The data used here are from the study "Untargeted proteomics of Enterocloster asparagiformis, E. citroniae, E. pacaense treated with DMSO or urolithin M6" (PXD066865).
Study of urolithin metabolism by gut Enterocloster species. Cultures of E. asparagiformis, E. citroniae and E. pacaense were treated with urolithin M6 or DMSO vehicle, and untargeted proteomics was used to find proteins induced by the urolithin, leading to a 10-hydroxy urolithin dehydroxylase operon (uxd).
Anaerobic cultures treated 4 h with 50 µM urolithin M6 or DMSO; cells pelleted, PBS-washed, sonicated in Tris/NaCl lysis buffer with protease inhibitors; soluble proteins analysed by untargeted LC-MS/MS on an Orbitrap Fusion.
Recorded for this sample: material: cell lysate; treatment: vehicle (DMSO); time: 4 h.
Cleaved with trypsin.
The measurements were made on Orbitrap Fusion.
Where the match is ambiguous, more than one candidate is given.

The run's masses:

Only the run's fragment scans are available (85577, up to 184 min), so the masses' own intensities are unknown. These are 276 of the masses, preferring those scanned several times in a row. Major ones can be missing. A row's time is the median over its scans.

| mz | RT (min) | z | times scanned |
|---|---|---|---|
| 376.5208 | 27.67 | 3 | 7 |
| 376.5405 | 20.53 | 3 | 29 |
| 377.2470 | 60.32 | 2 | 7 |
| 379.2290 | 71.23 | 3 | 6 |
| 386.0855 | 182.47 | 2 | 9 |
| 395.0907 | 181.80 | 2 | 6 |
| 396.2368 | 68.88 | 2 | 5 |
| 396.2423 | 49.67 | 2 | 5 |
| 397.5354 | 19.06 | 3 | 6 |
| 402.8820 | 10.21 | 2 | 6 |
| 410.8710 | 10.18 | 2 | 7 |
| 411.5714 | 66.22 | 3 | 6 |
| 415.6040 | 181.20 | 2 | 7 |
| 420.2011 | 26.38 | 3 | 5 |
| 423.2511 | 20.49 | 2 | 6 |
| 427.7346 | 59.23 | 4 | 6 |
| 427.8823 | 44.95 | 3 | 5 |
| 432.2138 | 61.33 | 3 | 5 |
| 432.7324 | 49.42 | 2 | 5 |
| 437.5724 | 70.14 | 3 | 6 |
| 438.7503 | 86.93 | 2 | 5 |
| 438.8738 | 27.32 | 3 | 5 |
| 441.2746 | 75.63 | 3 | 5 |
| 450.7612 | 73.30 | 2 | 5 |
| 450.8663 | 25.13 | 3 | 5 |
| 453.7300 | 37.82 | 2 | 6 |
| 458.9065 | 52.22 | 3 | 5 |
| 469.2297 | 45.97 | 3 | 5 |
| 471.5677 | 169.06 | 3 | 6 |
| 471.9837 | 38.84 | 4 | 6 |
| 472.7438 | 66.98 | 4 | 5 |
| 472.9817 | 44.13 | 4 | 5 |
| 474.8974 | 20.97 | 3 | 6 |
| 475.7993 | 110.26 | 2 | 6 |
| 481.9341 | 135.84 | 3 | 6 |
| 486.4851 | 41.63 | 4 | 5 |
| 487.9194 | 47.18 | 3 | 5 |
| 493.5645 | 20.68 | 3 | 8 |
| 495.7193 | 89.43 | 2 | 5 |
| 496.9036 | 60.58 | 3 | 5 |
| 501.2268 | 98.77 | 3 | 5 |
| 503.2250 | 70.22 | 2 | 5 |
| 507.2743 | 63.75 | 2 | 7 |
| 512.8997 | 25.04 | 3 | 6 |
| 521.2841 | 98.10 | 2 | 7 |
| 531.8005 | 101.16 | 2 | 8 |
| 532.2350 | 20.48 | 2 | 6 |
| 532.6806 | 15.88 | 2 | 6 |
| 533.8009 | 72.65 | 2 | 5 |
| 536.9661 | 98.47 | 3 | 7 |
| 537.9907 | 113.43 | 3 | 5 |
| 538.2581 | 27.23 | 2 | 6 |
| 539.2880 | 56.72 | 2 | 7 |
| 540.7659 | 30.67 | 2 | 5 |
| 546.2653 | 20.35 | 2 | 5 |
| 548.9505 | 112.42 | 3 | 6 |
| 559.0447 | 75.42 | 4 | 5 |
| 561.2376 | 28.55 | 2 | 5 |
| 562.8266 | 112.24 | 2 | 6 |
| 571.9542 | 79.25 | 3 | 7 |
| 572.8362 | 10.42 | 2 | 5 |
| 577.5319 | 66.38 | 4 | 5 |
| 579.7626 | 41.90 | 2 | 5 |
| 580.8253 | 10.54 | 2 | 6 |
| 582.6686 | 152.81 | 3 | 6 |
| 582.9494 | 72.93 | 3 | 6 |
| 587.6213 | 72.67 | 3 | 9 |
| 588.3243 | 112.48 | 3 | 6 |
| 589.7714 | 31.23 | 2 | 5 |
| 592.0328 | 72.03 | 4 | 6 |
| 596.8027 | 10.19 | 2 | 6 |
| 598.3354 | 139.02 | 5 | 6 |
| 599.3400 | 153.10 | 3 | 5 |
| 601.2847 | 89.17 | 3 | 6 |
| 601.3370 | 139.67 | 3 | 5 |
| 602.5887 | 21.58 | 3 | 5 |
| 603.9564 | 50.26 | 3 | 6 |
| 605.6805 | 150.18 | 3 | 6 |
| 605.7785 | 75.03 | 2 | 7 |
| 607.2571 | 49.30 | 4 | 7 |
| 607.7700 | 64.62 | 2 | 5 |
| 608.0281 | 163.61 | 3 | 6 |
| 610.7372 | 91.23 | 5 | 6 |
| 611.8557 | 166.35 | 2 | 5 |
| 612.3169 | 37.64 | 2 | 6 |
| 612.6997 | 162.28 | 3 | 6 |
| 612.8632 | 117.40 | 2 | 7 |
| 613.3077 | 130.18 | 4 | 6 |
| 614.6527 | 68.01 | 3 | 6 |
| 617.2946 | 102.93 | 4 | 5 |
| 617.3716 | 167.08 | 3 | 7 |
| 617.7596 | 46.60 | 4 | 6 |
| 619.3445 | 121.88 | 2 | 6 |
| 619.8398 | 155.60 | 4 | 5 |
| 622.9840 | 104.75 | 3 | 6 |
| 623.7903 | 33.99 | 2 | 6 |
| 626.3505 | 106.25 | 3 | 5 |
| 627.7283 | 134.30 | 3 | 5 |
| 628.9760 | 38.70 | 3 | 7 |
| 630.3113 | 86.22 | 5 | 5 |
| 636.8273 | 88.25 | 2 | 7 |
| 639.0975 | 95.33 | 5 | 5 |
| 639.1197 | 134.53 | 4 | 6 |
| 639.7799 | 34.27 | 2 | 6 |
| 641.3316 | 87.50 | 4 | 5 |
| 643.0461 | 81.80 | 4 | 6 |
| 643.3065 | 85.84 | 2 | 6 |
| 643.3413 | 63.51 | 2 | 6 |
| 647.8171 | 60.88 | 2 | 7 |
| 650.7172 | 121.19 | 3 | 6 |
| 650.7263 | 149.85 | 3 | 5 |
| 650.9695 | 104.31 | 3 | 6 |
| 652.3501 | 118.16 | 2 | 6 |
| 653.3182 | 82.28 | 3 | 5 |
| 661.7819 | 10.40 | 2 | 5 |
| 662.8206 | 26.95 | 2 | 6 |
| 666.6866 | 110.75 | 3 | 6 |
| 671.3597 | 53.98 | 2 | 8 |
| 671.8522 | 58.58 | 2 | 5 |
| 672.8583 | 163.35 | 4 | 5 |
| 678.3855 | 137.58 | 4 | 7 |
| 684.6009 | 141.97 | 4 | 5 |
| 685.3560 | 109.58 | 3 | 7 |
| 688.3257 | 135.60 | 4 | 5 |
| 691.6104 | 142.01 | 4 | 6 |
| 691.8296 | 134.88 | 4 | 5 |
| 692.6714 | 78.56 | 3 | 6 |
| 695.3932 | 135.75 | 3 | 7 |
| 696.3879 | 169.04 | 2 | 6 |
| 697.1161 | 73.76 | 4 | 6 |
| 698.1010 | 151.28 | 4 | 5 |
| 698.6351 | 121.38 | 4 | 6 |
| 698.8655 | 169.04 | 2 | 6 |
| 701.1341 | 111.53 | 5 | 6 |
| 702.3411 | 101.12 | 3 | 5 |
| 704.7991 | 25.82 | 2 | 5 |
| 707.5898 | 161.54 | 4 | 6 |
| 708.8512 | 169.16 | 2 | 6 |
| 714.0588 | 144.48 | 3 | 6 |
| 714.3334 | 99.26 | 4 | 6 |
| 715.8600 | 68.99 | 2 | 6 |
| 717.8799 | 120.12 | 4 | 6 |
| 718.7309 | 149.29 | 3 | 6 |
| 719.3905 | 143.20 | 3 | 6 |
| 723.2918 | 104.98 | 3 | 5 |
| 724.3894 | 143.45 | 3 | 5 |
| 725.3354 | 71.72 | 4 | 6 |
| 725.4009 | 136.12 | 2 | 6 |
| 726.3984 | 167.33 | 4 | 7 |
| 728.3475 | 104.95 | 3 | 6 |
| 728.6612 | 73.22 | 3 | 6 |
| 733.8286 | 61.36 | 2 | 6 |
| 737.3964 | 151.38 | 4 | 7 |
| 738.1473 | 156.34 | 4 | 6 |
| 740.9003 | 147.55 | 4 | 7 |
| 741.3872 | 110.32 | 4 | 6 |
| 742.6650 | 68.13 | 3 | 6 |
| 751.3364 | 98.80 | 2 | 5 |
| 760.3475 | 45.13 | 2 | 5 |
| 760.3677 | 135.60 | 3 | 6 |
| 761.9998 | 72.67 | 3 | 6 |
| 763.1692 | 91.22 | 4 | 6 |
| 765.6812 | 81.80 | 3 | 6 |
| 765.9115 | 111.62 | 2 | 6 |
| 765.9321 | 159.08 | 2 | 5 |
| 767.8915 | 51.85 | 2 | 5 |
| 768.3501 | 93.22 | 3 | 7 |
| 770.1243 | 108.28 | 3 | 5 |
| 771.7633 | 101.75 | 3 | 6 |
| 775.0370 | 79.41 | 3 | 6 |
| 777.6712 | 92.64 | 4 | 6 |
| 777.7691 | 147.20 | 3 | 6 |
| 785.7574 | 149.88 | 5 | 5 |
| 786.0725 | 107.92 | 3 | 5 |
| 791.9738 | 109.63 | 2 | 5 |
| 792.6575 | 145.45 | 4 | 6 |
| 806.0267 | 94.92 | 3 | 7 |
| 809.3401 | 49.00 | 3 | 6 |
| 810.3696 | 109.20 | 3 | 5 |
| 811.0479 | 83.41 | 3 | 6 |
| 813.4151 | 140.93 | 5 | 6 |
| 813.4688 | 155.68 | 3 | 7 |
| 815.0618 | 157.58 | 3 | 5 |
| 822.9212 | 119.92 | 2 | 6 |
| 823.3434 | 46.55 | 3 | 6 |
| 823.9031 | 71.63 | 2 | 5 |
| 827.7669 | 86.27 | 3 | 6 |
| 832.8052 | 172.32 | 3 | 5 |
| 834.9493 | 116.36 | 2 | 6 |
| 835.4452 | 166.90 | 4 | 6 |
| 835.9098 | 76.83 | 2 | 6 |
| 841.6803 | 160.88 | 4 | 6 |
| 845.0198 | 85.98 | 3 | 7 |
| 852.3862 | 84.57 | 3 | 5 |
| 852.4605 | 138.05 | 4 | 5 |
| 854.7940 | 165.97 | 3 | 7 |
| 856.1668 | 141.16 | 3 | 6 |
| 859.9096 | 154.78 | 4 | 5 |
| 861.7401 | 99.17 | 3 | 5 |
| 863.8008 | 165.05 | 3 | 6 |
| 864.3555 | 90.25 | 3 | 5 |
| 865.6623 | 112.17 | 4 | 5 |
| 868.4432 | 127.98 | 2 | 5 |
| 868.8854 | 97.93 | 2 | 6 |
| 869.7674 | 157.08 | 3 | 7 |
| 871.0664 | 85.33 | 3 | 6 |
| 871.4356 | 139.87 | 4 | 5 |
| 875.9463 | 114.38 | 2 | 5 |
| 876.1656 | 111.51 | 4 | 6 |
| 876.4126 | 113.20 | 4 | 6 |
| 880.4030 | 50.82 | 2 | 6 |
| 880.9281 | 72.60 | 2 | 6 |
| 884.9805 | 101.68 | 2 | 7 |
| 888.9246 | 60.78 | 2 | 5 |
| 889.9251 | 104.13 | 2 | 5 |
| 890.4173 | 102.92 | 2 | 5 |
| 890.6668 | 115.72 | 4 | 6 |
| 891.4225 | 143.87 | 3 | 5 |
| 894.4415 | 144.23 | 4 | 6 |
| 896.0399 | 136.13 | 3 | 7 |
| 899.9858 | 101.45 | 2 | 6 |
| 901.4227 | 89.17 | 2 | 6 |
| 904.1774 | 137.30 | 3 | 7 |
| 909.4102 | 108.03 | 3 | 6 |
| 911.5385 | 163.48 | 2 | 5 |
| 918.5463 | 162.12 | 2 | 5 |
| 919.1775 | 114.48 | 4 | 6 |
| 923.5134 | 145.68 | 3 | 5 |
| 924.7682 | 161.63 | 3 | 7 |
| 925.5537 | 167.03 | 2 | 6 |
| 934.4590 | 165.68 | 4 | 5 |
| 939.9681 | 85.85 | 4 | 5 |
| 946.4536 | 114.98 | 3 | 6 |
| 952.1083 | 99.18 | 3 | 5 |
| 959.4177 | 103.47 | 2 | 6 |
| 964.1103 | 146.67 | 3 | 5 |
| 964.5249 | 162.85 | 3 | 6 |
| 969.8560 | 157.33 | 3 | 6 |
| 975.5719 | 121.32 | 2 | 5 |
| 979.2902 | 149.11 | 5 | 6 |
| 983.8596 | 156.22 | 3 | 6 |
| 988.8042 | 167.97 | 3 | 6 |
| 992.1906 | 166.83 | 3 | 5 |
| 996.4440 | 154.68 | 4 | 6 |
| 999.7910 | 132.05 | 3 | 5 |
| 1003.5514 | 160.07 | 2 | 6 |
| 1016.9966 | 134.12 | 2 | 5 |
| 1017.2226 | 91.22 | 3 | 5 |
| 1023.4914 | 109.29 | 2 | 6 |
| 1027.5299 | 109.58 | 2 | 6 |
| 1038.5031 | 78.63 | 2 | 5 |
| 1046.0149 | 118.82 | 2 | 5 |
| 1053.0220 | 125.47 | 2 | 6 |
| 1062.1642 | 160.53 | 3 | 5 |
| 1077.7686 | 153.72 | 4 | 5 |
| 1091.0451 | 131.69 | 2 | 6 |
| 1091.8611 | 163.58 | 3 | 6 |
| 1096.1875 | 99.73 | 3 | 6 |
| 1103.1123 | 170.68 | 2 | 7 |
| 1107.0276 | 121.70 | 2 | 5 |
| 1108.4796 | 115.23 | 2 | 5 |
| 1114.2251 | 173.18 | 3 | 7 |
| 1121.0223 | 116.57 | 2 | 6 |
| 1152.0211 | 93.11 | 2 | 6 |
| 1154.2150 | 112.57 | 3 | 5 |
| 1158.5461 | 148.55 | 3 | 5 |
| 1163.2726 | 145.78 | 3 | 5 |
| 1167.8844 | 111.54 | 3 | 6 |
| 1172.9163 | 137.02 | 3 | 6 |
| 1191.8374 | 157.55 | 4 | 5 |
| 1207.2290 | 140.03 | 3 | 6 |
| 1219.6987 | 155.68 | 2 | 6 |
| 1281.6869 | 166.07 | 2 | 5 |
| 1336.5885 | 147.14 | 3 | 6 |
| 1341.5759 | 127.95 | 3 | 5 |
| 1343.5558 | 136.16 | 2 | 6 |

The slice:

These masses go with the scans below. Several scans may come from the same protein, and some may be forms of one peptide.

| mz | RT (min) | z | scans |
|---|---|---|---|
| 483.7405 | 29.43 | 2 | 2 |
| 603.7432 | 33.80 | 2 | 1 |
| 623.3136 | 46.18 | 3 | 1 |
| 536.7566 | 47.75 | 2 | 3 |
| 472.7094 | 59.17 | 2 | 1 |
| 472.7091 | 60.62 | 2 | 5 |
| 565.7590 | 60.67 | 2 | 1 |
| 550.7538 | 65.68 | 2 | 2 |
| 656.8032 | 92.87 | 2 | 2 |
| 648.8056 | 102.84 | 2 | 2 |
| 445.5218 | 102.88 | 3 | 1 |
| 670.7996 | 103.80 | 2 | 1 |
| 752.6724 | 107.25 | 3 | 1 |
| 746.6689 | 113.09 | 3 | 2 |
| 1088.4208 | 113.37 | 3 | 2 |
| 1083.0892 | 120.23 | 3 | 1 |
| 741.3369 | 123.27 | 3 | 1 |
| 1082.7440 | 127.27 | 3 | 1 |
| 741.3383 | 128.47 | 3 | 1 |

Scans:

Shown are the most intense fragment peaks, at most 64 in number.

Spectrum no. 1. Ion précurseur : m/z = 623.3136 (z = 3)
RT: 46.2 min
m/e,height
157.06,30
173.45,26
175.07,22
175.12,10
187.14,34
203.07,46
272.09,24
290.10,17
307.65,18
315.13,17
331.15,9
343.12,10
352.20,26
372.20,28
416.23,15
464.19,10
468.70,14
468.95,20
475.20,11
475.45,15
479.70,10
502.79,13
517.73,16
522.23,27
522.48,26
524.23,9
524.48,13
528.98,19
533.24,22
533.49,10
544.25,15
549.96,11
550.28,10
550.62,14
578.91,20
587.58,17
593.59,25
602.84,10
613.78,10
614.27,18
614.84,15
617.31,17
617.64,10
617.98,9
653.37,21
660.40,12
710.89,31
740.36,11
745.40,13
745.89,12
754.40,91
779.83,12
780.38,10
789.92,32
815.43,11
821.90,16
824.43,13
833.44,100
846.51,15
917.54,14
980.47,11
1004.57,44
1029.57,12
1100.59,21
Ion assignments: 660.40 = y6 | 846.51 = y7 | 917.54 = y8 | 1004.57 = y9 | 502.79 = y9++ | 602.84 = y11++ | 653.37 = y12++ | 710.89 = y13++ | 754.40 = y14++ | 789.92 = y15++ | 833.44 = y16++ | 203.07 = b2 | 290.10 = b3 | 745.40 = y14-H2O++ | 745.89 = y14-NH3++ | 824.43 = y16-H2O++ | 272.09 = b3-H2O | 343.12 = b4-H2O | 175.07 = a2 | 617.31 = precursor-H2O+++ | 617.64 = precursor-NH3+++
Leading candidate: SDSASDTSISAK(cm)TINGKK
Reliability: fair, 70%
Other possibilities: none of these (speculative, 30%)

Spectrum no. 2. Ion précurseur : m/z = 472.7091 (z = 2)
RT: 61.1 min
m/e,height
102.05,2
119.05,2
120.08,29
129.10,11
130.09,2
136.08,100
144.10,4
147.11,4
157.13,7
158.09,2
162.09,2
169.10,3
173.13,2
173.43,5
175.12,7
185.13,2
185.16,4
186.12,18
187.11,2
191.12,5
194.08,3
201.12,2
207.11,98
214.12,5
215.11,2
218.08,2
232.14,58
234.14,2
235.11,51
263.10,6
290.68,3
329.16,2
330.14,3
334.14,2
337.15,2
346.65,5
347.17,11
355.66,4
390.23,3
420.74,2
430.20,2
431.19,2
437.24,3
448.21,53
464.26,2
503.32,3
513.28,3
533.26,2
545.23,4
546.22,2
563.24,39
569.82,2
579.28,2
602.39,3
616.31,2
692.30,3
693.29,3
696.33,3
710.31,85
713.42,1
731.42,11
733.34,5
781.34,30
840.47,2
Ion assignments: 175.12 = y1 | 232.14 = y2 | 347.17 = y3 | 448.21 = y4 | 563.24 = y5 | 710.31 = y6 | 355.66 = y6++ | 781.34 = y7 | 235.11 = b2 | 158.09 = y1-NH3 | 215.11 = y2-NH3 | 329.16 = y3-H2O | 330.14 = y3-NH3 | 430.20 = y4-H2O | 431.19 = y4-NH3 | 545.23 = y5-H2O | 692.30 = y6-H2O | 346.65 = y6-H2O++ | 207.11 = a2 | 263.10 = internal FD | 334.14 = internal AFD | 120.08 = immonium F | 136.08 = immonium Y
Leading candidate: YAFDTDGR
Reliability: firm, 99%
Other possibilities: none in contention
Probably mixed in: NVEVIGVSK/2 at m/z 472.77, with 147.11 = y1 | 214.12 = b2 | 390.23 = y4 | 503.32 = y5 | 602.39 = y6 | 731.42 = y7

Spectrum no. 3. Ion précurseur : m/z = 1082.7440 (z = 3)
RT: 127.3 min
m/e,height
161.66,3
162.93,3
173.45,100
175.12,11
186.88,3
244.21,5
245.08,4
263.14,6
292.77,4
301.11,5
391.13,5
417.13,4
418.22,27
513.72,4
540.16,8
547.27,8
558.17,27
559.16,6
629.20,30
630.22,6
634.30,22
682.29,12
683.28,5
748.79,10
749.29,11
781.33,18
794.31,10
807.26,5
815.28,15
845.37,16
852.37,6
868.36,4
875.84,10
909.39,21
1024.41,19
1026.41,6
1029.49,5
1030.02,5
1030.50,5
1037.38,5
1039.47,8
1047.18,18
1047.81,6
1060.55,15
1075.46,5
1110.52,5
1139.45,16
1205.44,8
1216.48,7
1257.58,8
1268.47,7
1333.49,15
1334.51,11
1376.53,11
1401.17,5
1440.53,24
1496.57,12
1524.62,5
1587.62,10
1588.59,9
Ion assignments: 175.12 = y1 | 418.22 = y3 | 547.27 = y4 | 634.30 = y5 | 781.33 = y6 | 852.37 = y7 | 909.39 = y8 | 1024.41 = y9 | 1139.45 = y10 | 1268.47 = y11 | 1440.53 = y13 | 794.31 = y14++ | 875.84 = y15++ | 1216.48 = y20++ | 558.17 = b5 | 629.20 = b6 | 815.28 = b7 | 1205.44 = b10 | 1333.49 = b11 | 1496.57 = b12 | 748.79 = b12++ | 1376.53 = y13-CH4SO | 540.16 = b5-H2O | 1026.41 = b9-H2O | 245.08 = internal DE | 391.13 = internal TC[+58.0055]Q | 417.13 = internal DDDA | 749.29 = b12++ isotope
Leading candidate: [-17.0265]-QTDDDAWKTC[+58.0055]QYYFGDEDDGAM[+15.9949]SEGWR
Reliability: good, 90%
Other possibilities: none in contention

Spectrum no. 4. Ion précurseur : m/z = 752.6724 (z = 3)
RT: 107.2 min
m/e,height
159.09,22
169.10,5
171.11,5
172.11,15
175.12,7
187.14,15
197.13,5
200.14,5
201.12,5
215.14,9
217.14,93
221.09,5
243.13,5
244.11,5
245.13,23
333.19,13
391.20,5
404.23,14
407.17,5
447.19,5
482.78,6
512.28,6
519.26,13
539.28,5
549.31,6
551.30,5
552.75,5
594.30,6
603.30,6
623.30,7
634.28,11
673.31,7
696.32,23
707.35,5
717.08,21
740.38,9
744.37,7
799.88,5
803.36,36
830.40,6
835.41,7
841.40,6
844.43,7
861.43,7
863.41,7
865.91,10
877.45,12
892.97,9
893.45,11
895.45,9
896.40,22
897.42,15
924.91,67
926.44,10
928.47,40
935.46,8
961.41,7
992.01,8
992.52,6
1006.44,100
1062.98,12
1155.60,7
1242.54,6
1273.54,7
Ion assignments: 333.19 = y2 | 404.23 = y3 | 519.26 = y4 | 634.28 = y5 | 696.32 = y12++ | 803.36 = y14++ | 896.40 = y15++ | 924.91 = y16++ | 1006.44 = y17++ | 1062.98 = y18++ | 245.13 = b2 | 217.14 = a2 | 221.09 = internal YG | 244.11 = internal GW | 407.17 = internal YGW | 159.09 = immonium W
Leading candidate: MLYGWVDAGERQTDDDAWK
Reliability: firm, 99%
Other possibilities: none in contention

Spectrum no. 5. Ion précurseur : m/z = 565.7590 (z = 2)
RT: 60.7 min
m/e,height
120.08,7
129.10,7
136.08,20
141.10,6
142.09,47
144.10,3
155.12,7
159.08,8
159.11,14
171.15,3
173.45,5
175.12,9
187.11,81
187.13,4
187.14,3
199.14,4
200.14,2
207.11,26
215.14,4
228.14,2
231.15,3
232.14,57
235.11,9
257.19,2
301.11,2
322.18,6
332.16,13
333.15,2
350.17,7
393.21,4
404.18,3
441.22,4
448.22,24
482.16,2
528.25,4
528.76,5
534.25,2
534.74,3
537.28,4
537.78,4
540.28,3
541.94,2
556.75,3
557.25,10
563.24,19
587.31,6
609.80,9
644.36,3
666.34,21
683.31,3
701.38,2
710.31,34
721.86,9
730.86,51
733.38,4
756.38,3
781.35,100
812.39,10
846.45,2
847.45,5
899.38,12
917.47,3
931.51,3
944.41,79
Against scan 2, this peptide measures about 186.10 Da heavier. The peaks in common include scan 2's y1, y2, y4, y5, y6 and y7.
Ion assignments: 175.12 = y1 | 232.14 = y2 | 448.22 = y4 | 563.24 = y5 | 710.31 = y6 | 781.35 = y7 | 944.41 = y8 | 350.17 = b2 | 683.31 = b5 | 899.38 = b7 | 332.16 = b2-H2O | 404.18 = b3-NH3 | 333.15 = b5-H2O++ | 159.11 = a1 | 322.18 = a2 | 393.21 = a3 | 556.75 = precursor-H2O++ | 557.25 = precursor-NH3++ | 207.11 = internal YA-CO | 235.11 = internal YA | 120.08 = immonium F | 136.08 = immonium Y
Leading candidate: K(cm)YAFDTDGR
Reliability: fair, 75%
Other possibilities: none of these (speculative, 25%)

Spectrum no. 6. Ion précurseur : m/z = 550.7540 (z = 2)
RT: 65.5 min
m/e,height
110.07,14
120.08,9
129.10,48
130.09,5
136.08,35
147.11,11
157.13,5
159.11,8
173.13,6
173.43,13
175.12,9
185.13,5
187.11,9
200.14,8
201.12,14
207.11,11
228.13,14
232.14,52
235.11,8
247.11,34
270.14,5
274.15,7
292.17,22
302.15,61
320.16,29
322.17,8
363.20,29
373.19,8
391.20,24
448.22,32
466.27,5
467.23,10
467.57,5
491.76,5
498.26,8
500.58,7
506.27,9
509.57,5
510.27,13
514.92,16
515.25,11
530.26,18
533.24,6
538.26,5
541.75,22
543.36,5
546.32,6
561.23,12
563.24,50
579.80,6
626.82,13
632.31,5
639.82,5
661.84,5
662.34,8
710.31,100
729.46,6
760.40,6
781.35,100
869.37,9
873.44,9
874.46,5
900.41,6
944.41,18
Against scan 2, the neutral mass is about 156.09 Da heavier. Recurring here: that scan's y1, y2, y4, y5, y6 and y7. Shifted by that mass: that scan's b2 to 391.20 (b3 here).
Ion assignments: 175.12 = y1 | 232.14 = y2 | 448.22 = y4 | 563.24 = y5 | 710.31 = y6 | 781.35 = y7 | 944.41 = y8 | 320.16 = b2 | 391.20 = b3 | 538.26 = b4 | 869.37 = b7 | 302.15 = b2-H2O | 373.19 = b3-H2O | 129.10 = a1 | 292.17 = a2 | 363.20 = a3 | 510.27 = a4 | 541.75 = precursor-H2O++ | 207.11 = internal YA-CO | 235.11 = internal YA | 120.08 = immonium F | 136.08 = immonium Y
Leading candidate: (fo)-KYAFDTDGR
Reliability: fair, 70%
Other possibilities: K(fo)YAFDTDGR (speculative, 15%)
The doubt is over which residue is modified.

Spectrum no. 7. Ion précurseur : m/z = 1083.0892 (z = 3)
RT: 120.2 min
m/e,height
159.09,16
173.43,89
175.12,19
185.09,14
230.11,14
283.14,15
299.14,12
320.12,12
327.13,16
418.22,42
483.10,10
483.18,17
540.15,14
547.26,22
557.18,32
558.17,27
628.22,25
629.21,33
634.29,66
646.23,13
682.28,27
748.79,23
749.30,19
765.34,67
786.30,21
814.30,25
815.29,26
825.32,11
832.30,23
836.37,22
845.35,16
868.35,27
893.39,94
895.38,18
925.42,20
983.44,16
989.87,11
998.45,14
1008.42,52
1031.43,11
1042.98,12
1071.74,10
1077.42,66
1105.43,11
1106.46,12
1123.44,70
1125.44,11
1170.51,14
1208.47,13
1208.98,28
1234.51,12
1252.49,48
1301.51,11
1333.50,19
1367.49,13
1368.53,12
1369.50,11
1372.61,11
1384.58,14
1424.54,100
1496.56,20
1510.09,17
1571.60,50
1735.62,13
Compared with scan 3, this peptide measures about 1.04 Da heavier. Shared peaks include scan 3's y1, y3, y4 and y5.
Ion assignments: 175.12 = y1 | 418.22 = y3 | 547.26 = y4 | 634.29 = y5 | 765.34 = y6 | 836.37 = y7 | 893.39 = y8 | 1008.42 = y9 | 1123.44 = y10 | 1252.49 = y11 | 1424.54 = y13 | 1571.60 = y14 | 786.30 = y14++ | 1208.47 = y20++ | 1301.51 = y21++ | 230.11 = b2 | 646.23 = b6 | 832.30 = b7 | 1105.43 = y10-H2O | 327.13 = b3-H2O | 557.18 = b5-H2O | 558.17 = b5-NH3 | 628.22 = b6-H2O | 629.21 = b6-NH3 | 814.30 = b7-H2O | 815.29 = b7-NH3 | 1333.50 = b11-NH3 | 1496.56 = b12-NH3 | 748.79 = b12-NH3++ | 989.87 = b16-NH3++ | 1077.42 = precursor-NH3+++ | 320.12 = internal FGD | 159.09 = immonium W | 1208.98 = y20++ isotope
Leading candidate: QTDDDAWKTC[+58.0055]QYYFGDEDDGAMSEGWR
Reliability: good, 90%
Other possibilities: none in contention

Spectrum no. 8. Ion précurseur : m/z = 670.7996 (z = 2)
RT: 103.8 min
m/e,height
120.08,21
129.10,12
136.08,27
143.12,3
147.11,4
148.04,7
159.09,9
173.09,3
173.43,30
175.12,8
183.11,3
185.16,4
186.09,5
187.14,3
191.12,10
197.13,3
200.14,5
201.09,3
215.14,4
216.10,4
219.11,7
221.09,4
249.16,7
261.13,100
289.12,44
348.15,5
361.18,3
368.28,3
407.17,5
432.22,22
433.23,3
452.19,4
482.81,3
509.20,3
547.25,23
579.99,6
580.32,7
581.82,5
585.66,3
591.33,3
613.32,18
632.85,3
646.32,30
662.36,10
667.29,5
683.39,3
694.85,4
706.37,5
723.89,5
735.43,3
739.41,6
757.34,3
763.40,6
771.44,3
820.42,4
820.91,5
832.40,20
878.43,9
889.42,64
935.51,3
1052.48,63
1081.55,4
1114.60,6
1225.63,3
Ion assignments: 175.12 = y1 | 361.18 = y3 | 432.22 = y4 | 547.25 = y5 | 646.32 = y6 | 832.40 = y7 | 889.42 = y8 | 1052.48 = y9 | 289.12 = b2 | 452.19 = b3 | 509.20 = b4 | 148.04 = a1 | 261.13 = a2 | 221.09 = internal YG | 407.17 = internal YGW | 136.08 = immonium Y | 159.09 = immonium W
Leading candidate: (fo)-M(ox)LYGWVDAGER
Reliability: tentative, 60%
Other possibilities: none of these (tentative, 40%)

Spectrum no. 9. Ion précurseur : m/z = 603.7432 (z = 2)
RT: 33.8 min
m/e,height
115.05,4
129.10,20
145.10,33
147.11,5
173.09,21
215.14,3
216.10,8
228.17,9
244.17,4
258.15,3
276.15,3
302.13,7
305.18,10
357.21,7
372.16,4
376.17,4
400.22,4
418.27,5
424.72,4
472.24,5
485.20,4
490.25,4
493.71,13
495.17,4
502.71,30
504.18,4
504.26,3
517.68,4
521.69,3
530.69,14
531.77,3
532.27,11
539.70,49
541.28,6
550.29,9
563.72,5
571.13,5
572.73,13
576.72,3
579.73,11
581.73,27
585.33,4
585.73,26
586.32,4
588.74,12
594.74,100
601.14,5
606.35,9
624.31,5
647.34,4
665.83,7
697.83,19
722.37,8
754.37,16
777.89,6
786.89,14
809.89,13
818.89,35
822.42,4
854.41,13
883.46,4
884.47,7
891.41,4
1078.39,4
Ion assignments: 147.11 = y1 | 305.18 = y3 | 418.27 = y4 | 606.35 = y6 | 502.71 = y10++ | 601.14 = b6 | 129.10 = y1-H2O | 493.71 = y10-H2O++ | 594.74 = precursor-H2O++
Leading candidate: SDSASDTSISAK plus a calcium ion in place of two protons (+37.947 Da), site not determined
Reliability: tentative, 40%
Other possibilities: none of these (tentative, 60%)

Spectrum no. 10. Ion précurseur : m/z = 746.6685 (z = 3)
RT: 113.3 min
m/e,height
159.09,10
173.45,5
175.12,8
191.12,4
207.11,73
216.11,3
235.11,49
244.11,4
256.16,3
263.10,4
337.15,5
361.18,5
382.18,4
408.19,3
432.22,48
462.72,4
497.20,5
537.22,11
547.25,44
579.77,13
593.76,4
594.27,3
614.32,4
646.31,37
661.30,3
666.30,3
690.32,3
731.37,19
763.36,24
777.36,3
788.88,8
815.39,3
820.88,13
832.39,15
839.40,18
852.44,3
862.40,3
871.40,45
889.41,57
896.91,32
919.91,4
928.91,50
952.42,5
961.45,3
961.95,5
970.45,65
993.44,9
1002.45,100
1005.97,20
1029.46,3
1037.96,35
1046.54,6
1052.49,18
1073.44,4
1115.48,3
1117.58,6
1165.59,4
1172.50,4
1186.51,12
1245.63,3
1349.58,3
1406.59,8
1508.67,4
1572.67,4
Compared with scan 2, this peptide measures about 1293.58 Da heavier. Recurring here: that scan's b2 and y1. Shifted by that mass, divided by the ion's charge: that scan's y6++ to 1002.45 (y17++ here).
Ion assignments: 175.12 = y1 | 361.18 = y3 | 432.22 = y4 | 547.25 = y5 | 646.31 = y6 | 832.39 = y7 | 889.41 = y8 | 763.36 = y13++ | 820.88 = y14++ | 871.40 = y15++ | 928.91 = y16++ | 1002.45 = y17++ | 1037.96 = y18++ | 235.11 = b2 | 382.18 = b3 | 497.20 = b4 | 1073.44 = b9 | 537.22 = b9++ | 1186.51 = b10 | 593.76 = b10++ | 1349.58 = b11 | 1406.59 = b12 | 408.19 = y7-NH3++ | 731.37 = y13-CH4SO++ | 788.88 = y14-CH4SO++ | 839.40 = y15-CH4SO++ | 862.40 = y15-H2O++ | 896.91 = y16-CH4SO++ | 919.91 = y16-H2O++ | 970.45 = y17-CH4SO++ | 993.44 = y17-H2O++ | 1005.97 = y18-CH4SO++ | 207.11 = a2 | 216.11 = internal GW-CO | 244.11 = internal GW | 263.10 = internal FD | 159.09 = immonium W
Leading candidate: YAFDTDGRM(ox)LYGWVDAGER
Reliability: firm, 99%
Other possibilities: none in contention

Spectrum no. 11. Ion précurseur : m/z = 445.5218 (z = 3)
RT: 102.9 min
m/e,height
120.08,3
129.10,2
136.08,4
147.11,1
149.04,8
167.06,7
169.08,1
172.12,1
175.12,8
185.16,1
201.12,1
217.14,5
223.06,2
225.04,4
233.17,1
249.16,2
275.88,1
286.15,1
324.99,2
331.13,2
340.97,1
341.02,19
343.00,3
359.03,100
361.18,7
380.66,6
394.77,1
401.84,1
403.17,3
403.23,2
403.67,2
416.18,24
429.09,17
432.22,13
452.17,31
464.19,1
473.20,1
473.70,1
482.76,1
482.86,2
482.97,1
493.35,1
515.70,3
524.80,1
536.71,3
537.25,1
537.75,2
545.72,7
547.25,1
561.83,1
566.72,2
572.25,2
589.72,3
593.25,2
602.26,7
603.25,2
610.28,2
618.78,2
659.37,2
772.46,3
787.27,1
Relative to scan 4, the neutral mass is about 921.45 Da lighter. Moved by the same mass, divided by the ion's charge: scan 4's y16++ to 464.19 (y8++ here), y17++ to 545.72 (y9++ here), y18++ to 602.26 (y10++ here).
Ion assignments: 175.12 = y1 | 361.18 = y3 | 432.22 = y4 | 464.19 = y8++ | 545.72 = y9++ | 602.26 = y10++ | 401.84 = y10+++ | 286.15 = y2-H2O | 536.71 = y9-H2O++ | 217.14 = a2 | 136.08 = immonium Y
Leading candidate: MLYGWVDAGER plus a calcium ion in place of two protons (+37.947 Da), site not determined
Reliability: good, 90%
Other possibilities: none in contention

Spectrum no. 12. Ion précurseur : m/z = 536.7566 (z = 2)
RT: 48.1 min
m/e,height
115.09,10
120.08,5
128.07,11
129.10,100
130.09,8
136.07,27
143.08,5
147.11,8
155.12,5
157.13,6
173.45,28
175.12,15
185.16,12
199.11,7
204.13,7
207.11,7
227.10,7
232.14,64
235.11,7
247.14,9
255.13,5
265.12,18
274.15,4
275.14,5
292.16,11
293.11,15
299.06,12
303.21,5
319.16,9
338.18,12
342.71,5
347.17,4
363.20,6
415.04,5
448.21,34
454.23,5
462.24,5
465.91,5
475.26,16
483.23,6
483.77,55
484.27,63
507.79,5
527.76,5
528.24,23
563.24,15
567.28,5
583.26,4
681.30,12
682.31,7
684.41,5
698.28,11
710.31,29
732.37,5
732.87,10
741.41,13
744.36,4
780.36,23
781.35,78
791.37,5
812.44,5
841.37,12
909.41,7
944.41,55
Relative to scan 2, the neutral mass is about 128.10 Da heavier. Shared peaks include that scan's y1, y2, y3, y4, y5, y6 and y7. Moved by the same mass: scan 2's b2 to 363.20 (b3 here).
Ion assignments: 175.12 = y1 | 232.14 = y2 | 347.17 = y3 | 448.21 = y4 | 563.24 = y5 | 710.31 = y6 | 781.35 = y7 | 944.41 = y8 | 292.16 = b2 | 363.20 = b3 | 841.37 = b7 | 274.15 = b2-H2O | 275.14 = b2-NH3 | 527.76 = precursor-H2O++ | 528.24 = precursor-NH3++ | 120.08 = immonium F | 136.07 = immonium Y
Leading candidate: KYAFDTDGR
Reliability: firm, 99%
Other possibilities: none in contention

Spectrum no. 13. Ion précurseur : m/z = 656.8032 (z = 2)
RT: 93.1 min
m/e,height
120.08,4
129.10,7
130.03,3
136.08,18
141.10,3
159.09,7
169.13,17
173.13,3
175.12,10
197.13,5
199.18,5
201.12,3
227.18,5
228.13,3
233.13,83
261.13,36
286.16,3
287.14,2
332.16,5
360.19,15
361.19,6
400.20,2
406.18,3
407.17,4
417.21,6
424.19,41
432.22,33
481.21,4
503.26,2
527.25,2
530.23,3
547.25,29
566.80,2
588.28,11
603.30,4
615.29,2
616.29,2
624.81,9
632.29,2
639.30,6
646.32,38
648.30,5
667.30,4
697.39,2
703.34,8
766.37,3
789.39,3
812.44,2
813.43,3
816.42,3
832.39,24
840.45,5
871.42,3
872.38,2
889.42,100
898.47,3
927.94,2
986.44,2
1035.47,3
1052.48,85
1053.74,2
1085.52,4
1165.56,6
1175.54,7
Against scan 10, this peptide measures about 925.39 Da lighter. Shared peaks include scan 10's y1, y3, y4, y5, y6, y7 and y8. Shifted by that mass: scan 10's b10 to 261.13 (b2 here), b11 to 424.19 (b3 here).
Ion assignments: 175.12 = y1 | 361.19 = y3 | 432.22 = y4 | 547.25 = y5 | 646.32 = y6 | 832.39 = y7 | 889.42 = y8 | 1052.48 = y9 | 1165.56 = y10 | 261.13 = b2 | 424.19 = b3 | 481.21 = b4 | 667.30 = b5 | 766.37 = b6 | 286.16 = y2-H2O | 287.14 = y2-NH3 | 871.42 = y8-H2O | 872.38 = y8-NH3 | 1035.47 = y9-NH3 | 197.13 = b2-CH4SO | 360.19 = b3-CH4SO | 406.18 = b3-H2O | 417.21 = b4-CH4SO | 603.30 = b5-CH4SO | 233.13 = a2 | 639.30 = a5 | 624.81 = precursor-CH4SO++ | 648.30 = precursor-NH3++ | 407.17 = internal YGW | 136.08 = immonium Y | 159.09 = immonium W
Leading candidate: M(ox)LYGWVDAGER
Reliability: firm, 99%
Other possibilities: none in contention

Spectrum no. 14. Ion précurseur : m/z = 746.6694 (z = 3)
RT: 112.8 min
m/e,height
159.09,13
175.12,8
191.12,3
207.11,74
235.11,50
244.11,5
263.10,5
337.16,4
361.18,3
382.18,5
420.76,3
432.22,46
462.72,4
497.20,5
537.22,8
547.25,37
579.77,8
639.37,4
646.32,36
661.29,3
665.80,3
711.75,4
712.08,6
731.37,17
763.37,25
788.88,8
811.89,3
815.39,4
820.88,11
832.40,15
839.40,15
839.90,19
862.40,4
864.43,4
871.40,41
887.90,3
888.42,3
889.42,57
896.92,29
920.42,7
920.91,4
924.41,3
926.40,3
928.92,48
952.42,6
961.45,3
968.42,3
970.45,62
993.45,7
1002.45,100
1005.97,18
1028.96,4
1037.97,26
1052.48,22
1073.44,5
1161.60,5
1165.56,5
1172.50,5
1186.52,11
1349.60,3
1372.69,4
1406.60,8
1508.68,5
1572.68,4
Same precursor as scan 10. The peaks in common include that scan's y7, y8, y13++, y14++, y15++, y16++, y17++ and y18++.
Ion assignments: 175.12 = y1 | 361.18 = y3 | 432.22 = y4 | 547.25 = y5 | 646.32 = y6 | 832.40 = y7 | 889.42 = y8 | 1052.48 = y9 | 1165.56 = y10 | 763.37 = y13++ | 820.88 = y14++ | 871.40 = y15++ | 928.92 = y16++ | 1002.45 = y17++ | 1037.97 = y18++ | 235.11 = b2 | 382.18 = b3 | 497.20 = b4 | 926.40 = b8 | 1073.44 = b9 | 537.22 = b9++ | 1186.52 = b10 | 1406.60 = b12 | 1508.68 = y13-NH3 | 731.37 = y13-CH4SO++ | 788.88 = y14-CH4SO++ | 839.40 = y15-CH4SO++ | 862.40 = y15-H2O++ | 896.92 = y16-CH4SO++ | 970.45 = y17-CH4SO++ | 993.45 = y17-H2O++ | 1005.97 = y18-CH4SO++ | 1028.96 = y18-H2O++ | 207.11 = a2 | 244.11 = internal GW | 263.10 = internal FD | 159.09 = immonium W | 839.90 = y15-CH4SO++ isotope
Leading candidate: YAFDTDGRM(ox)LYGWVDAGER
Reliability: firm, 99%
Other possibilities: none in contention

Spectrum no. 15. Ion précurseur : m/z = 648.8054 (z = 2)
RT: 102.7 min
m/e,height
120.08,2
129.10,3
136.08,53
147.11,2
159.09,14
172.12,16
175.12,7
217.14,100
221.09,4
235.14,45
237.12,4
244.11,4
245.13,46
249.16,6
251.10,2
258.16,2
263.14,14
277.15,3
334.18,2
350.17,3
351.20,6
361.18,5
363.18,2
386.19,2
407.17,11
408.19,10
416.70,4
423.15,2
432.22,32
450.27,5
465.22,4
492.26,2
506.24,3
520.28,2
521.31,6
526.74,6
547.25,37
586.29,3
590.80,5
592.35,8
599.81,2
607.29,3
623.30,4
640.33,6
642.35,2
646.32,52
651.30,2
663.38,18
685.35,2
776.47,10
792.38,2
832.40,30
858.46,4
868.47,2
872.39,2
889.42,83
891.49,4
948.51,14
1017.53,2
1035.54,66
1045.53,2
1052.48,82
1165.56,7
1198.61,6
Compared with scan 13, the neutral mass is about 16.00 Da lighter. Recurring here: that scan's y3, y4, y5, y6, y7, y8, y9 and y10. Moved by the same mass: that scan's b2 to 245.13, b4 to 465.22, b5 to 651.30.
Ion assignments: 175.12 = y1 | 361.18 = y3 | 432.22 = y4 | 547.25 = y5 | 646.32 = y6 | 832.40 = y7 | 416.70 = y7++ | 889.42 = y8 | 1052.48 = y9 | 526.74 = y9++ | 1165.56 = y10 | 245.13 = b2 | 465.22 = b4 | 651.30 = b5 | 872.39 = y8-NH3 | 217.14 = a2 | 623.30 = a5 | 221.09 = internal YG | 244.11 = internal GW | 249.16 = internal LY-CO | 277.15 = internal LY | 334.18 = internal LYG | 407.17 = internal YGW | 506.24 = internal YGWV | 136.08 = immonium Y | 159.09 = immonium W
Leading candidate: MLYGWVDAGER
Reliability: firm, 99%
Other possibilities: none in contention
Probably mixed in: VYSGDIAAAVGFK/2 at m/z 649.34, with 147.11 = y1 | 263.14 = b2 | 350.17 = b3 | 351.20 = y3 | 450.27 = y4 | 521.31 = y5 | 592.35 = y6 | 663.38 = y7 | 776.47 = y8 | 891.49 = y9 | 948.51 = y10 | 1035.54 = y11 | 1198.61 = y12

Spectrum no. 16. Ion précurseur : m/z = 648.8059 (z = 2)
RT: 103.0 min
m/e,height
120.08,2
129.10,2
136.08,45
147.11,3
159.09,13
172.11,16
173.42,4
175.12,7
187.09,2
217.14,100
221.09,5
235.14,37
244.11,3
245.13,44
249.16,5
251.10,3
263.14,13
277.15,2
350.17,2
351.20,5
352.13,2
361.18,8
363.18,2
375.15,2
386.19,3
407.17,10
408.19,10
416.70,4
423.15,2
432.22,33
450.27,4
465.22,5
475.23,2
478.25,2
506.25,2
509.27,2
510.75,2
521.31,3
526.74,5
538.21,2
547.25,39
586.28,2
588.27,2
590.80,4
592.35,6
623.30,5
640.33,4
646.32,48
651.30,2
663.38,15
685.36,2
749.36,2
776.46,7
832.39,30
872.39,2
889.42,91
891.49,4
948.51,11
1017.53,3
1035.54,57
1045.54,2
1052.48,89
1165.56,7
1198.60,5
The same precursor as scan 15 and at about the same time. The peaks in common include that scan's y5, y6, y7, y7++, y8, y9, y9++ and y10.
Ion assignments: 175.12 = y1 | 361.18 = y3 | 432.22 = y4 | 547.25 = y5 | 646.32 = y6 | 832.39 = y7 | 416.70 = y7++ | 889.42 = y8 | 1052.48 = y9 | 526.74 = y9++ | 1165.56 = y10 | 245.13 = b2 | 465.22 = b4 | 651.30 = b5 | 872.39 = y8-NH3 | 217.14 = a2 | 623.30 = a5 | 221.09 = internal YG | 244.11 = internal GW | 249.16 = internal LY-CO | 277.15 = internal LY | 407.17 = internal YGW | 136.08 = immonium Y | 159.09 = immonium W
Leading candidate: MLYGWVDAGER
Reliability: firm, 99%
Other possibilities: none in contention
Probably mixed in: VYSGDIAAAVGFK/2 at m/z 649.34, with 147.11 = y1 | 263.14 = b2 | 350.17 = b3 | 351.20 = y3 | 450.27 = y4 | 521.31 = y5 | 592.35 = y6 | 663.38 = y7 | 776.46 = y8 | 891.49 = y9 | 948.51 = y10 | 1035.54 = y11 | 1198.60 = y12

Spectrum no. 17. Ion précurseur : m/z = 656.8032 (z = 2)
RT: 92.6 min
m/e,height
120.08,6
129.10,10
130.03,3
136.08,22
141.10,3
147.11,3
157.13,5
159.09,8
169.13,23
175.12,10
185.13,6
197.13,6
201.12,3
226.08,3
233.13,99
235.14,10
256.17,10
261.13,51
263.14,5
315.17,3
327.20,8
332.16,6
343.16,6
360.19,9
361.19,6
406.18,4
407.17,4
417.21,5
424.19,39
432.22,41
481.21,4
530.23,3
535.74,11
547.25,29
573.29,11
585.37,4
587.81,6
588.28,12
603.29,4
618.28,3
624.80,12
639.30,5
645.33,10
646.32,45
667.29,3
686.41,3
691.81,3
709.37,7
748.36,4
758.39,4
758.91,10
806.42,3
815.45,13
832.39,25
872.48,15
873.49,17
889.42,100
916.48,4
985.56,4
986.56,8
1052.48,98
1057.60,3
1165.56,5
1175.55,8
Same precursor as scan 13 and at about the same time. The peaks in common include that scan's y3, y4, y5, y6, y7, y8, y9 and y10.
Ion assignments: 175.12 = y1 | 361.19 = y3 | 432.22 = y4 | 547.25 = y5 | 646.32 = y6 | 832.39 = y7 | 889.42 = y8 | 1052.48 = y9 | 1165.56 = y10 | 261.13 = b2 | 424.19 = b3 | 481.21 = b4 | 667.29 = b5 | 197.13 = b2-CH4SO | 360.19 = b3-CH4SO | 406.18 = b3-H2O | 417.21 = b4-CH4SO | 603.29 = b5-CH4SO | 233.13 = a2 | 639.30 = a5 | 624.80 = precursor-CH4SO++ | 343.16 = internal VDAG | 407.17 = internal YGW | 136.08 = immonium Y | 159.09 = immonium W
Leading candidate: M(ox)LYGWVDAGER
Reliability: firm, 99%
Other possibilities: none in contention

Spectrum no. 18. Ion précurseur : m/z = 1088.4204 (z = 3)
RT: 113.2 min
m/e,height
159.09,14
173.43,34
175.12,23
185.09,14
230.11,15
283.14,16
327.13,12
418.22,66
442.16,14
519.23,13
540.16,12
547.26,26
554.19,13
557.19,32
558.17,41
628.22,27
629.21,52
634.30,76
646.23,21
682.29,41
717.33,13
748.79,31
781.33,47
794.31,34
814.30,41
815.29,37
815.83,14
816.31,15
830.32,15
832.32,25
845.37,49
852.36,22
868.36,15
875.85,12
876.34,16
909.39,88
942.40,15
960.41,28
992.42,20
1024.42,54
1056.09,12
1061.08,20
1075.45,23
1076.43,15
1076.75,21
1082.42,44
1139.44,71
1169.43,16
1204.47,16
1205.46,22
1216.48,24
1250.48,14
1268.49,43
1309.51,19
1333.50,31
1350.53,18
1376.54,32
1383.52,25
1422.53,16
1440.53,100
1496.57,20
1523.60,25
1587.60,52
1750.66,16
Relative to scan 7, the neutral mass is about 15.99 Da heavier. Shared peaks include that scan's b2, b6, b7, y1, y3, y4 and y5. Shifted by that mass: scan 7's y6 to 781.33, y7 to 852.36, y8 to 909.39, y9 to 1024.42, y10 to 1139.44.
Ion assignments: 175.12 = y1 | 418.22 = y3 | 547.26 = y4 | 634.30 = y5 | 781.33 = y6 | 852.36 = y7 | 909.39 = y8 | 1024.42 = y9 | 1139.44 = y10 | 1268.49 = y11 | 1383.52 = y12 | 1440.53 = y13 | 1587.60 = y14 | 794.31 = y14++ | 1750.66 = y15 | 875.85 = y15++ | 1216.48 = y20++ | 1309.51 = y21++ | 230.11 = b2 | 646.23 = b6 | 832.32 = b7 | 960.41 = b8 | 1350.53 = b11 | 717.33 = y6-CH4SO | 1075.45 = y10-CH4SO | 1250.48 = y11-H2O | 1376.54 = y13-CH4SO | 1422.53 = y13-H2O | 1523.60 = y14-CH4SO | 327.13 = b3-H2O | 442.16 = b4-H2O | 557.19 = b5-H2O | 558.17 = b5-NH3 | 628.22 = b6-H2O | 629.21 = b6-NH3 | 814.30 = b7-H2O | 815.29 = b7-NH3 | 942.40 = b8-H2O | 1333.50 = b11-NH3 | 1496.57 = b12-NH3 | 748.79 = b12-NH3++ | 830.32 = b13-NH3++ | 1169.43 = b19-NH3++ | 1082.42 = precursor-H2O+++ | 519.23 = internal KTC[+58.0055]Q | 554.19 = internal TC[+58.0055]QY | 159.09 = immonium W
Leading candidate: QTDDDAWKTC[+58.0055]QYYFGDEDDGAM[+15.9949]SEGWR
Reliability: good, 90%
Other possibilities: none in contention

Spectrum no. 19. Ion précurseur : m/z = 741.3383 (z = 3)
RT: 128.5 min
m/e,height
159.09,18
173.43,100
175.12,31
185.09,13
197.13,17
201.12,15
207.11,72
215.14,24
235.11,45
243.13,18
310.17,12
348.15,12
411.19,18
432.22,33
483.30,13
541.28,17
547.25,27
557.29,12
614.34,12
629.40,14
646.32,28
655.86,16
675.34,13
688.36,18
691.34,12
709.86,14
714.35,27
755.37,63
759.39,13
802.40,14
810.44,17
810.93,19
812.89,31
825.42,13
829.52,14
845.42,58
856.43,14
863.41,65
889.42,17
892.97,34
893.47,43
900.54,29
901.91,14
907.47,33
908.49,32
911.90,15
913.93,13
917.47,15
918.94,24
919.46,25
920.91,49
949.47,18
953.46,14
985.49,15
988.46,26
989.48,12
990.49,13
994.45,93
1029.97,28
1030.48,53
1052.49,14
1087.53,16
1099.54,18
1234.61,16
Compared with scan 10, the neutral mass is about 15.99 Da lighter. Shared peaks include scan 10's b2, y1, y4, y5, y6 and y8. Moved by the same mass, divided by the ion's charge: scan 10's y13++ to 755.37, y14++ to 812.89, y15++ to 863.41, y16++ to 920.91, y17++ to 994.45.
Ion assignments: 175.12 = y1 | 432.22 = y4 | 547.25 = y5 | 646.32 = y6 | 889.42 = y8 | 1052.49 = y9 | 755.37 = y13++ | 812.89 = y14++ | 863.41 = y15++ | 920.91 = y16++ | 994.45 = y17++ | 1029.97 = y18++ | 235.11 = b2 | 911.90 = y16-H2O++ | 207.11 = a2 | 159.09 = immonium W | 1030.48 = y18++ isotope
Leading candidate: YAFDTDGRMLYGWVDAGER
Reliability: firm, 99%
Other possibilities: none in contention

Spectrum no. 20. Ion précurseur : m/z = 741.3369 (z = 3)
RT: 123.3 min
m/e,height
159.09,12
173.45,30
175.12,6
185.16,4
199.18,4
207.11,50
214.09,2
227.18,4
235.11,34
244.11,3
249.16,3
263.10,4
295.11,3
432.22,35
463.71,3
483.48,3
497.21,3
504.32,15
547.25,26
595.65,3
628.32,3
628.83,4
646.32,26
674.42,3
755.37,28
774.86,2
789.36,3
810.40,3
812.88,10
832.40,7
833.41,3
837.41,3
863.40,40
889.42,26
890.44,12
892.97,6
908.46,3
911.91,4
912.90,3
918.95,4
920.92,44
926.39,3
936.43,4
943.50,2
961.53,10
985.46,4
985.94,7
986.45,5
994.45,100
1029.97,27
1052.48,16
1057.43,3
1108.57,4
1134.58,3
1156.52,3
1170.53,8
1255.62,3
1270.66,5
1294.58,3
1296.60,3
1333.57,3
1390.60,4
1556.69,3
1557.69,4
The same precursor as scan 19, but 5 min earlier. The peaks in common include that scan's y8, y9, y13++, y14++, y15++, y16++, y17++ and y18++.
Ion assignments: 175.12 = y1 | 432.22 = y4 | 547.25 = y5 | 646.32 = y6 | 832.40 = y7 | 889.42 = y8 | 1052.48 = y9 | 1296.60 = y11 | 755.37 = y13++ | 812.88 = y14++ | 863.40 = y15++ | 920.92 = y16++ | 994.45 = y17++ | 1029.97 = y18++ | 235.11 = b2 | 497.21 = b4 | 926.39 = b8 | 463.71 = b8++ | 1057.43 = b9 | 1170.53 = b10 | 1333.57 = b11 | 1390.60 = b12 | 911.91 = y16-H2O++ | 985.46 = y17-H2O++ | 985.94 = y17-NH3++ | 207.11 = a2 | 244.11 = internal GW | 263.10 = internal FD | 159.09 = immonium W
Leading candidate: YAFDTDGRMLYGWVDAGER
Reliability: firm, 99%
Other possibilities: none in contention

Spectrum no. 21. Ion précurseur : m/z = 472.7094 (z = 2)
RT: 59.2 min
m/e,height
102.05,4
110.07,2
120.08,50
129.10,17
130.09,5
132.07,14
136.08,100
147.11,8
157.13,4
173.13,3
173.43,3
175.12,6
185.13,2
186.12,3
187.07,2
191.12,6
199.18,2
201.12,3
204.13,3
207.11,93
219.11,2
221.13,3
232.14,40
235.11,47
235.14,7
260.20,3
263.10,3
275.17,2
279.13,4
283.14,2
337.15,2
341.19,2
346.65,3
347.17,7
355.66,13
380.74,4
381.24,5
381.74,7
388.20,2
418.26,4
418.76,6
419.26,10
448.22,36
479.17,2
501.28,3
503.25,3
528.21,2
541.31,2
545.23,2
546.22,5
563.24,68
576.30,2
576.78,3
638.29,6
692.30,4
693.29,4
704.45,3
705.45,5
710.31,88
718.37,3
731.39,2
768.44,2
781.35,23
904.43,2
The same precursor as scan 2, but 2 min earlier. Recurring here: scan 2's y1, y2, y3, y4, y5, y6, y6++ and y7.
Ion assignments: 175.12 = y1 | 232.14 = y2 | 347.17 = y3 | 448.22 = y4 | 563.24 = y5 | 710.31 = y6 | 355.66 = y6++ | 781.35 = y7 | 235.11 = b2 | 545.23 = y5-H2O | 546.22 = y5-NH3 | 692.30 = y6-H2O | 346.65 = y6-H2O++ | 207.11 = a2 | 191.12 = internal AF-CO | 219.11 = internal AF | 263.10 = internal FD | 479.17 = internal FDTD | 120.08 = immonium F | 136.08 = immonium Y
Leading candidate: YAFDTDGR
Reliability: firm, 99%
Other possibilities: none in contention

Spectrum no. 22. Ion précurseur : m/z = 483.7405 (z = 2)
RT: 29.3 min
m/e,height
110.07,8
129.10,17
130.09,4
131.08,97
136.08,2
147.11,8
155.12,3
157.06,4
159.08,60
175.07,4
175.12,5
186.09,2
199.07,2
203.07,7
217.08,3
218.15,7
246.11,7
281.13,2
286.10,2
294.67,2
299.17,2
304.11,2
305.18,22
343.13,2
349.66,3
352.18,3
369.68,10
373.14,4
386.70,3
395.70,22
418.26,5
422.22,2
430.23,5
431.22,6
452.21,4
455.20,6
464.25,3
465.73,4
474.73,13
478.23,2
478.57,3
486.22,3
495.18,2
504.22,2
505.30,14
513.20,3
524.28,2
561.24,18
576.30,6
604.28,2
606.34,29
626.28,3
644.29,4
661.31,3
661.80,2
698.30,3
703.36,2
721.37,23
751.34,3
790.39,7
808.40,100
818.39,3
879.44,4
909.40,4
Ion assignments: 147.11 = y1 | 218.15 = y2 | 305.18 = y3 | 418.26 = y4 | 505.30 = y5 | 606.34 = y6 | 721.37 = y7 | 808.40 = y8 | 879.44 = y9 | 159.08 = b2 | 246.11 = b3 | 129.10 = y1-H2O | 130.09 = y1-NH3 | 294.67 = y6-H2O++ | 703.36 = y7-H2O | 352.18 = y7-H2O++ | 790.39 = y8-H2O | 395.70 = y8-H2O++ | 431.22 = y9-H2O++ | 343.13 = b4-H2O | 644.29 = b7-H2O | 131.08 = a2 | 474.73 = precursor-H2O++ | 175.07 = internal SD-CO | 199.07 = internal DT-H2O | 203.07 = internal SD | 217.08 = internal DT | 286.10 = internal SDT-H2O | 304.11 = internal SDT
Leading candidate: SASDTSISAK
Reliability: firm, 99%
Other possibilities: none in contention

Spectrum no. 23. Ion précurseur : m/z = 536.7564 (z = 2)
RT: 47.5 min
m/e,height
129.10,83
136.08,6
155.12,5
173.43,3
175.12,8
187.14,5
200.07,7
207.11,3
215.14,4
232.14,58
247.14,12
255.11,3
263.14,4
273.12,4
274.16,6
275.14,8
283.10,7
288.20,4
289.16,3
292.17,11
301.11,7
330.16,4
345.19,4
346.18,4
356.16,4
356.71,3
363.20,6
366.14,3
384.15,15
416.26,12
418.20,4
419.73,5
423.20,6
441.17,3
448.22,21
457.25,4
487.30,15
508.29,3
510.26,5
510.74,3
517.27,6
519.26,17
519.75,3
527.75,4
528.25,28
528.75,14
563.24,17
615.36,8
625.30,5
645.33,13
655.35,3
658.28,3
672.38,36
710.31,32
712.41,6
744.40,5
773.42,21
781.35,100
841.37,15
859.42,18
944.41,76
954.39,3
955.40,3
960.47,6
Same precursor as scan 12. Shared peaks include that scan's b7, y1, y2, y4, y5, y6, y7 and y8.
Ion assignments: 175.12 = y1 | 232.14 = y2 | 448.22 = y4 | 563.24 = y5 | 710.31 = y6 | 781.35 = y7 | 944.41 = y8 | 292.17 = b2 | 363.20 = b3 | 625.30 = b5 | 841.37 = b7 | 273.12 = y5-H2O++ | 274.16 = b2-H2O | 275.14 = b2-NH3 | 345.19 = b3-H2O | 346.18 = b3-NH3 | 527.75 = precursor-H2O++ | 136.08 = immonium Y
Leading candidate: KYAFDTDGR
Reliability: firm, 99%
Other possibilities: none in contention

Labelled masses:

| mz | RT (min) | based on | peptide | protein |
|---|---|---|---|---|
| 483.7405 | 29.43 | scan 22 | SASDTSISAK | Cell wall-binding repeat protein (C0DBP8) |
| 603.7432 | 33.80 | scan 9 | SDSASDTSISAK with a calcium ion in place of two protons (+37.947 Da); the site is not settled (only a guess) | Cell wall-binding repeat protein (C0DBP8), if the peptide is right |
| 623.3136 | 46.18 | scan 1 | SDSASDTSISAK(cm)TINGKK (uncertain) | Cell wall-binding repeat protein (C0DBP8), if the peptide is right |
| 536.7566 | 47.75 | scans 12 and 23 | KYAFDTDGR | Cell wall-binding repeat protein (C0DBP8) |
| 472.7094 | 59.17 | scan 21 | YAFDTDGR | Cell wall-binding repeat protein (C0DBP8) |
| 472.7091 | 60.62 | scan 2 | YAFDTDGR | Cell wall-binding repeat protein (C0DBP8) |
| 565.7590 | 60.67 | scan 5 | K(cm)YAFDTDGR (uncertain) | Cell wall-binding repeat protein (C0DBP8), if the peptide is right |
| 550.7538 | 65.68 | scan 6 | (fo)-KYAFDTDGR (site uncertain) | Cell wall-binding repeat protein (C0DBP8) |
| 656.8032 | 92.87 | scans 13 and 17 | M(ox)LYGWVDAGER | Cell wall-binding repeat protein (C0DBP8) |
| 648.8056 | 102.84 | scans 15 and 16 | MLYGWVDAGER | Cell wall-binding repeat protein (C0DBP8) |
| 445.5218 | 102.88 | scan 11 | MLYGWVDAGER plus a calcium ion in place of two protons (+37.947 Da), site not determined | Cell wall-binding repeat protein (C0DBP8) |
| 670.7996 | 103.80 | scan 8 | (fo)-M(ox)LYGWVDAGER (uncertain) | Cell wall-binding repeat protein (C0DBP8), if the peptide is right |
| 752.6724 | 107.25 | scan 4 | MLYGWVDAGERQTDDDAWK | Cell wall-binding repeat protein (C0DBP8) |
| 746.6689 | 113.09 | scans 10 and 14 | YAFDTDGRM(ox)LYGWVDAGER | Cell wall-binding repeat protein (C0DBP8) |
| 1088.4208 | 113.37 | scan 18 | QTDDDAWKTC[+58.0055]QYYFGDEDDGAM[+15.9949]SEGWR | Cell wall-binding repeat protein (C0DBP8) |
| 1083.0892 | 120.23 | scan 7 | QTDDDAWKTC[+58.0055]QYYFGDEDDGAMSEGWR | Cell wall-binding repeat protein (C0DBP8) |
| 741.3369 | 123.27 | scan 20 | YAFDTDGRMLYGWVDAGER | Cell wall-binding repeat protein (C0DBP8) |
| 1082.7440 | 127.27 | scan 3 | [-17.0265]-QTDDDAWKTC[+58.0055]QYYFGDEDDGAM[+15.9949]SEGWR | Cell wall-binding repeat protein (C0DBP8) |
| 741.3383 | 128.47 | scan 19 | YAFDTDGRMLYGWVDAGER | Cell wall-binding repeat protein (C0DBP8) |

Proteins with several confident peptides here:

- Scans 2, 3, 4, 6, 7, 10, 11, 12, 13, 14, 15, 16, 17, 18, 19, 20, 21, 22 and 23: 7 peptides of Cell wall-binding repeat protein (CLOSTASPAR_06705, C0DBP8, [Clostridium] asparagiforme). These scans cover residues 80-89 and 95-141 of its 501 residues. Scans 1, 5, 8 and 9 may belong here too.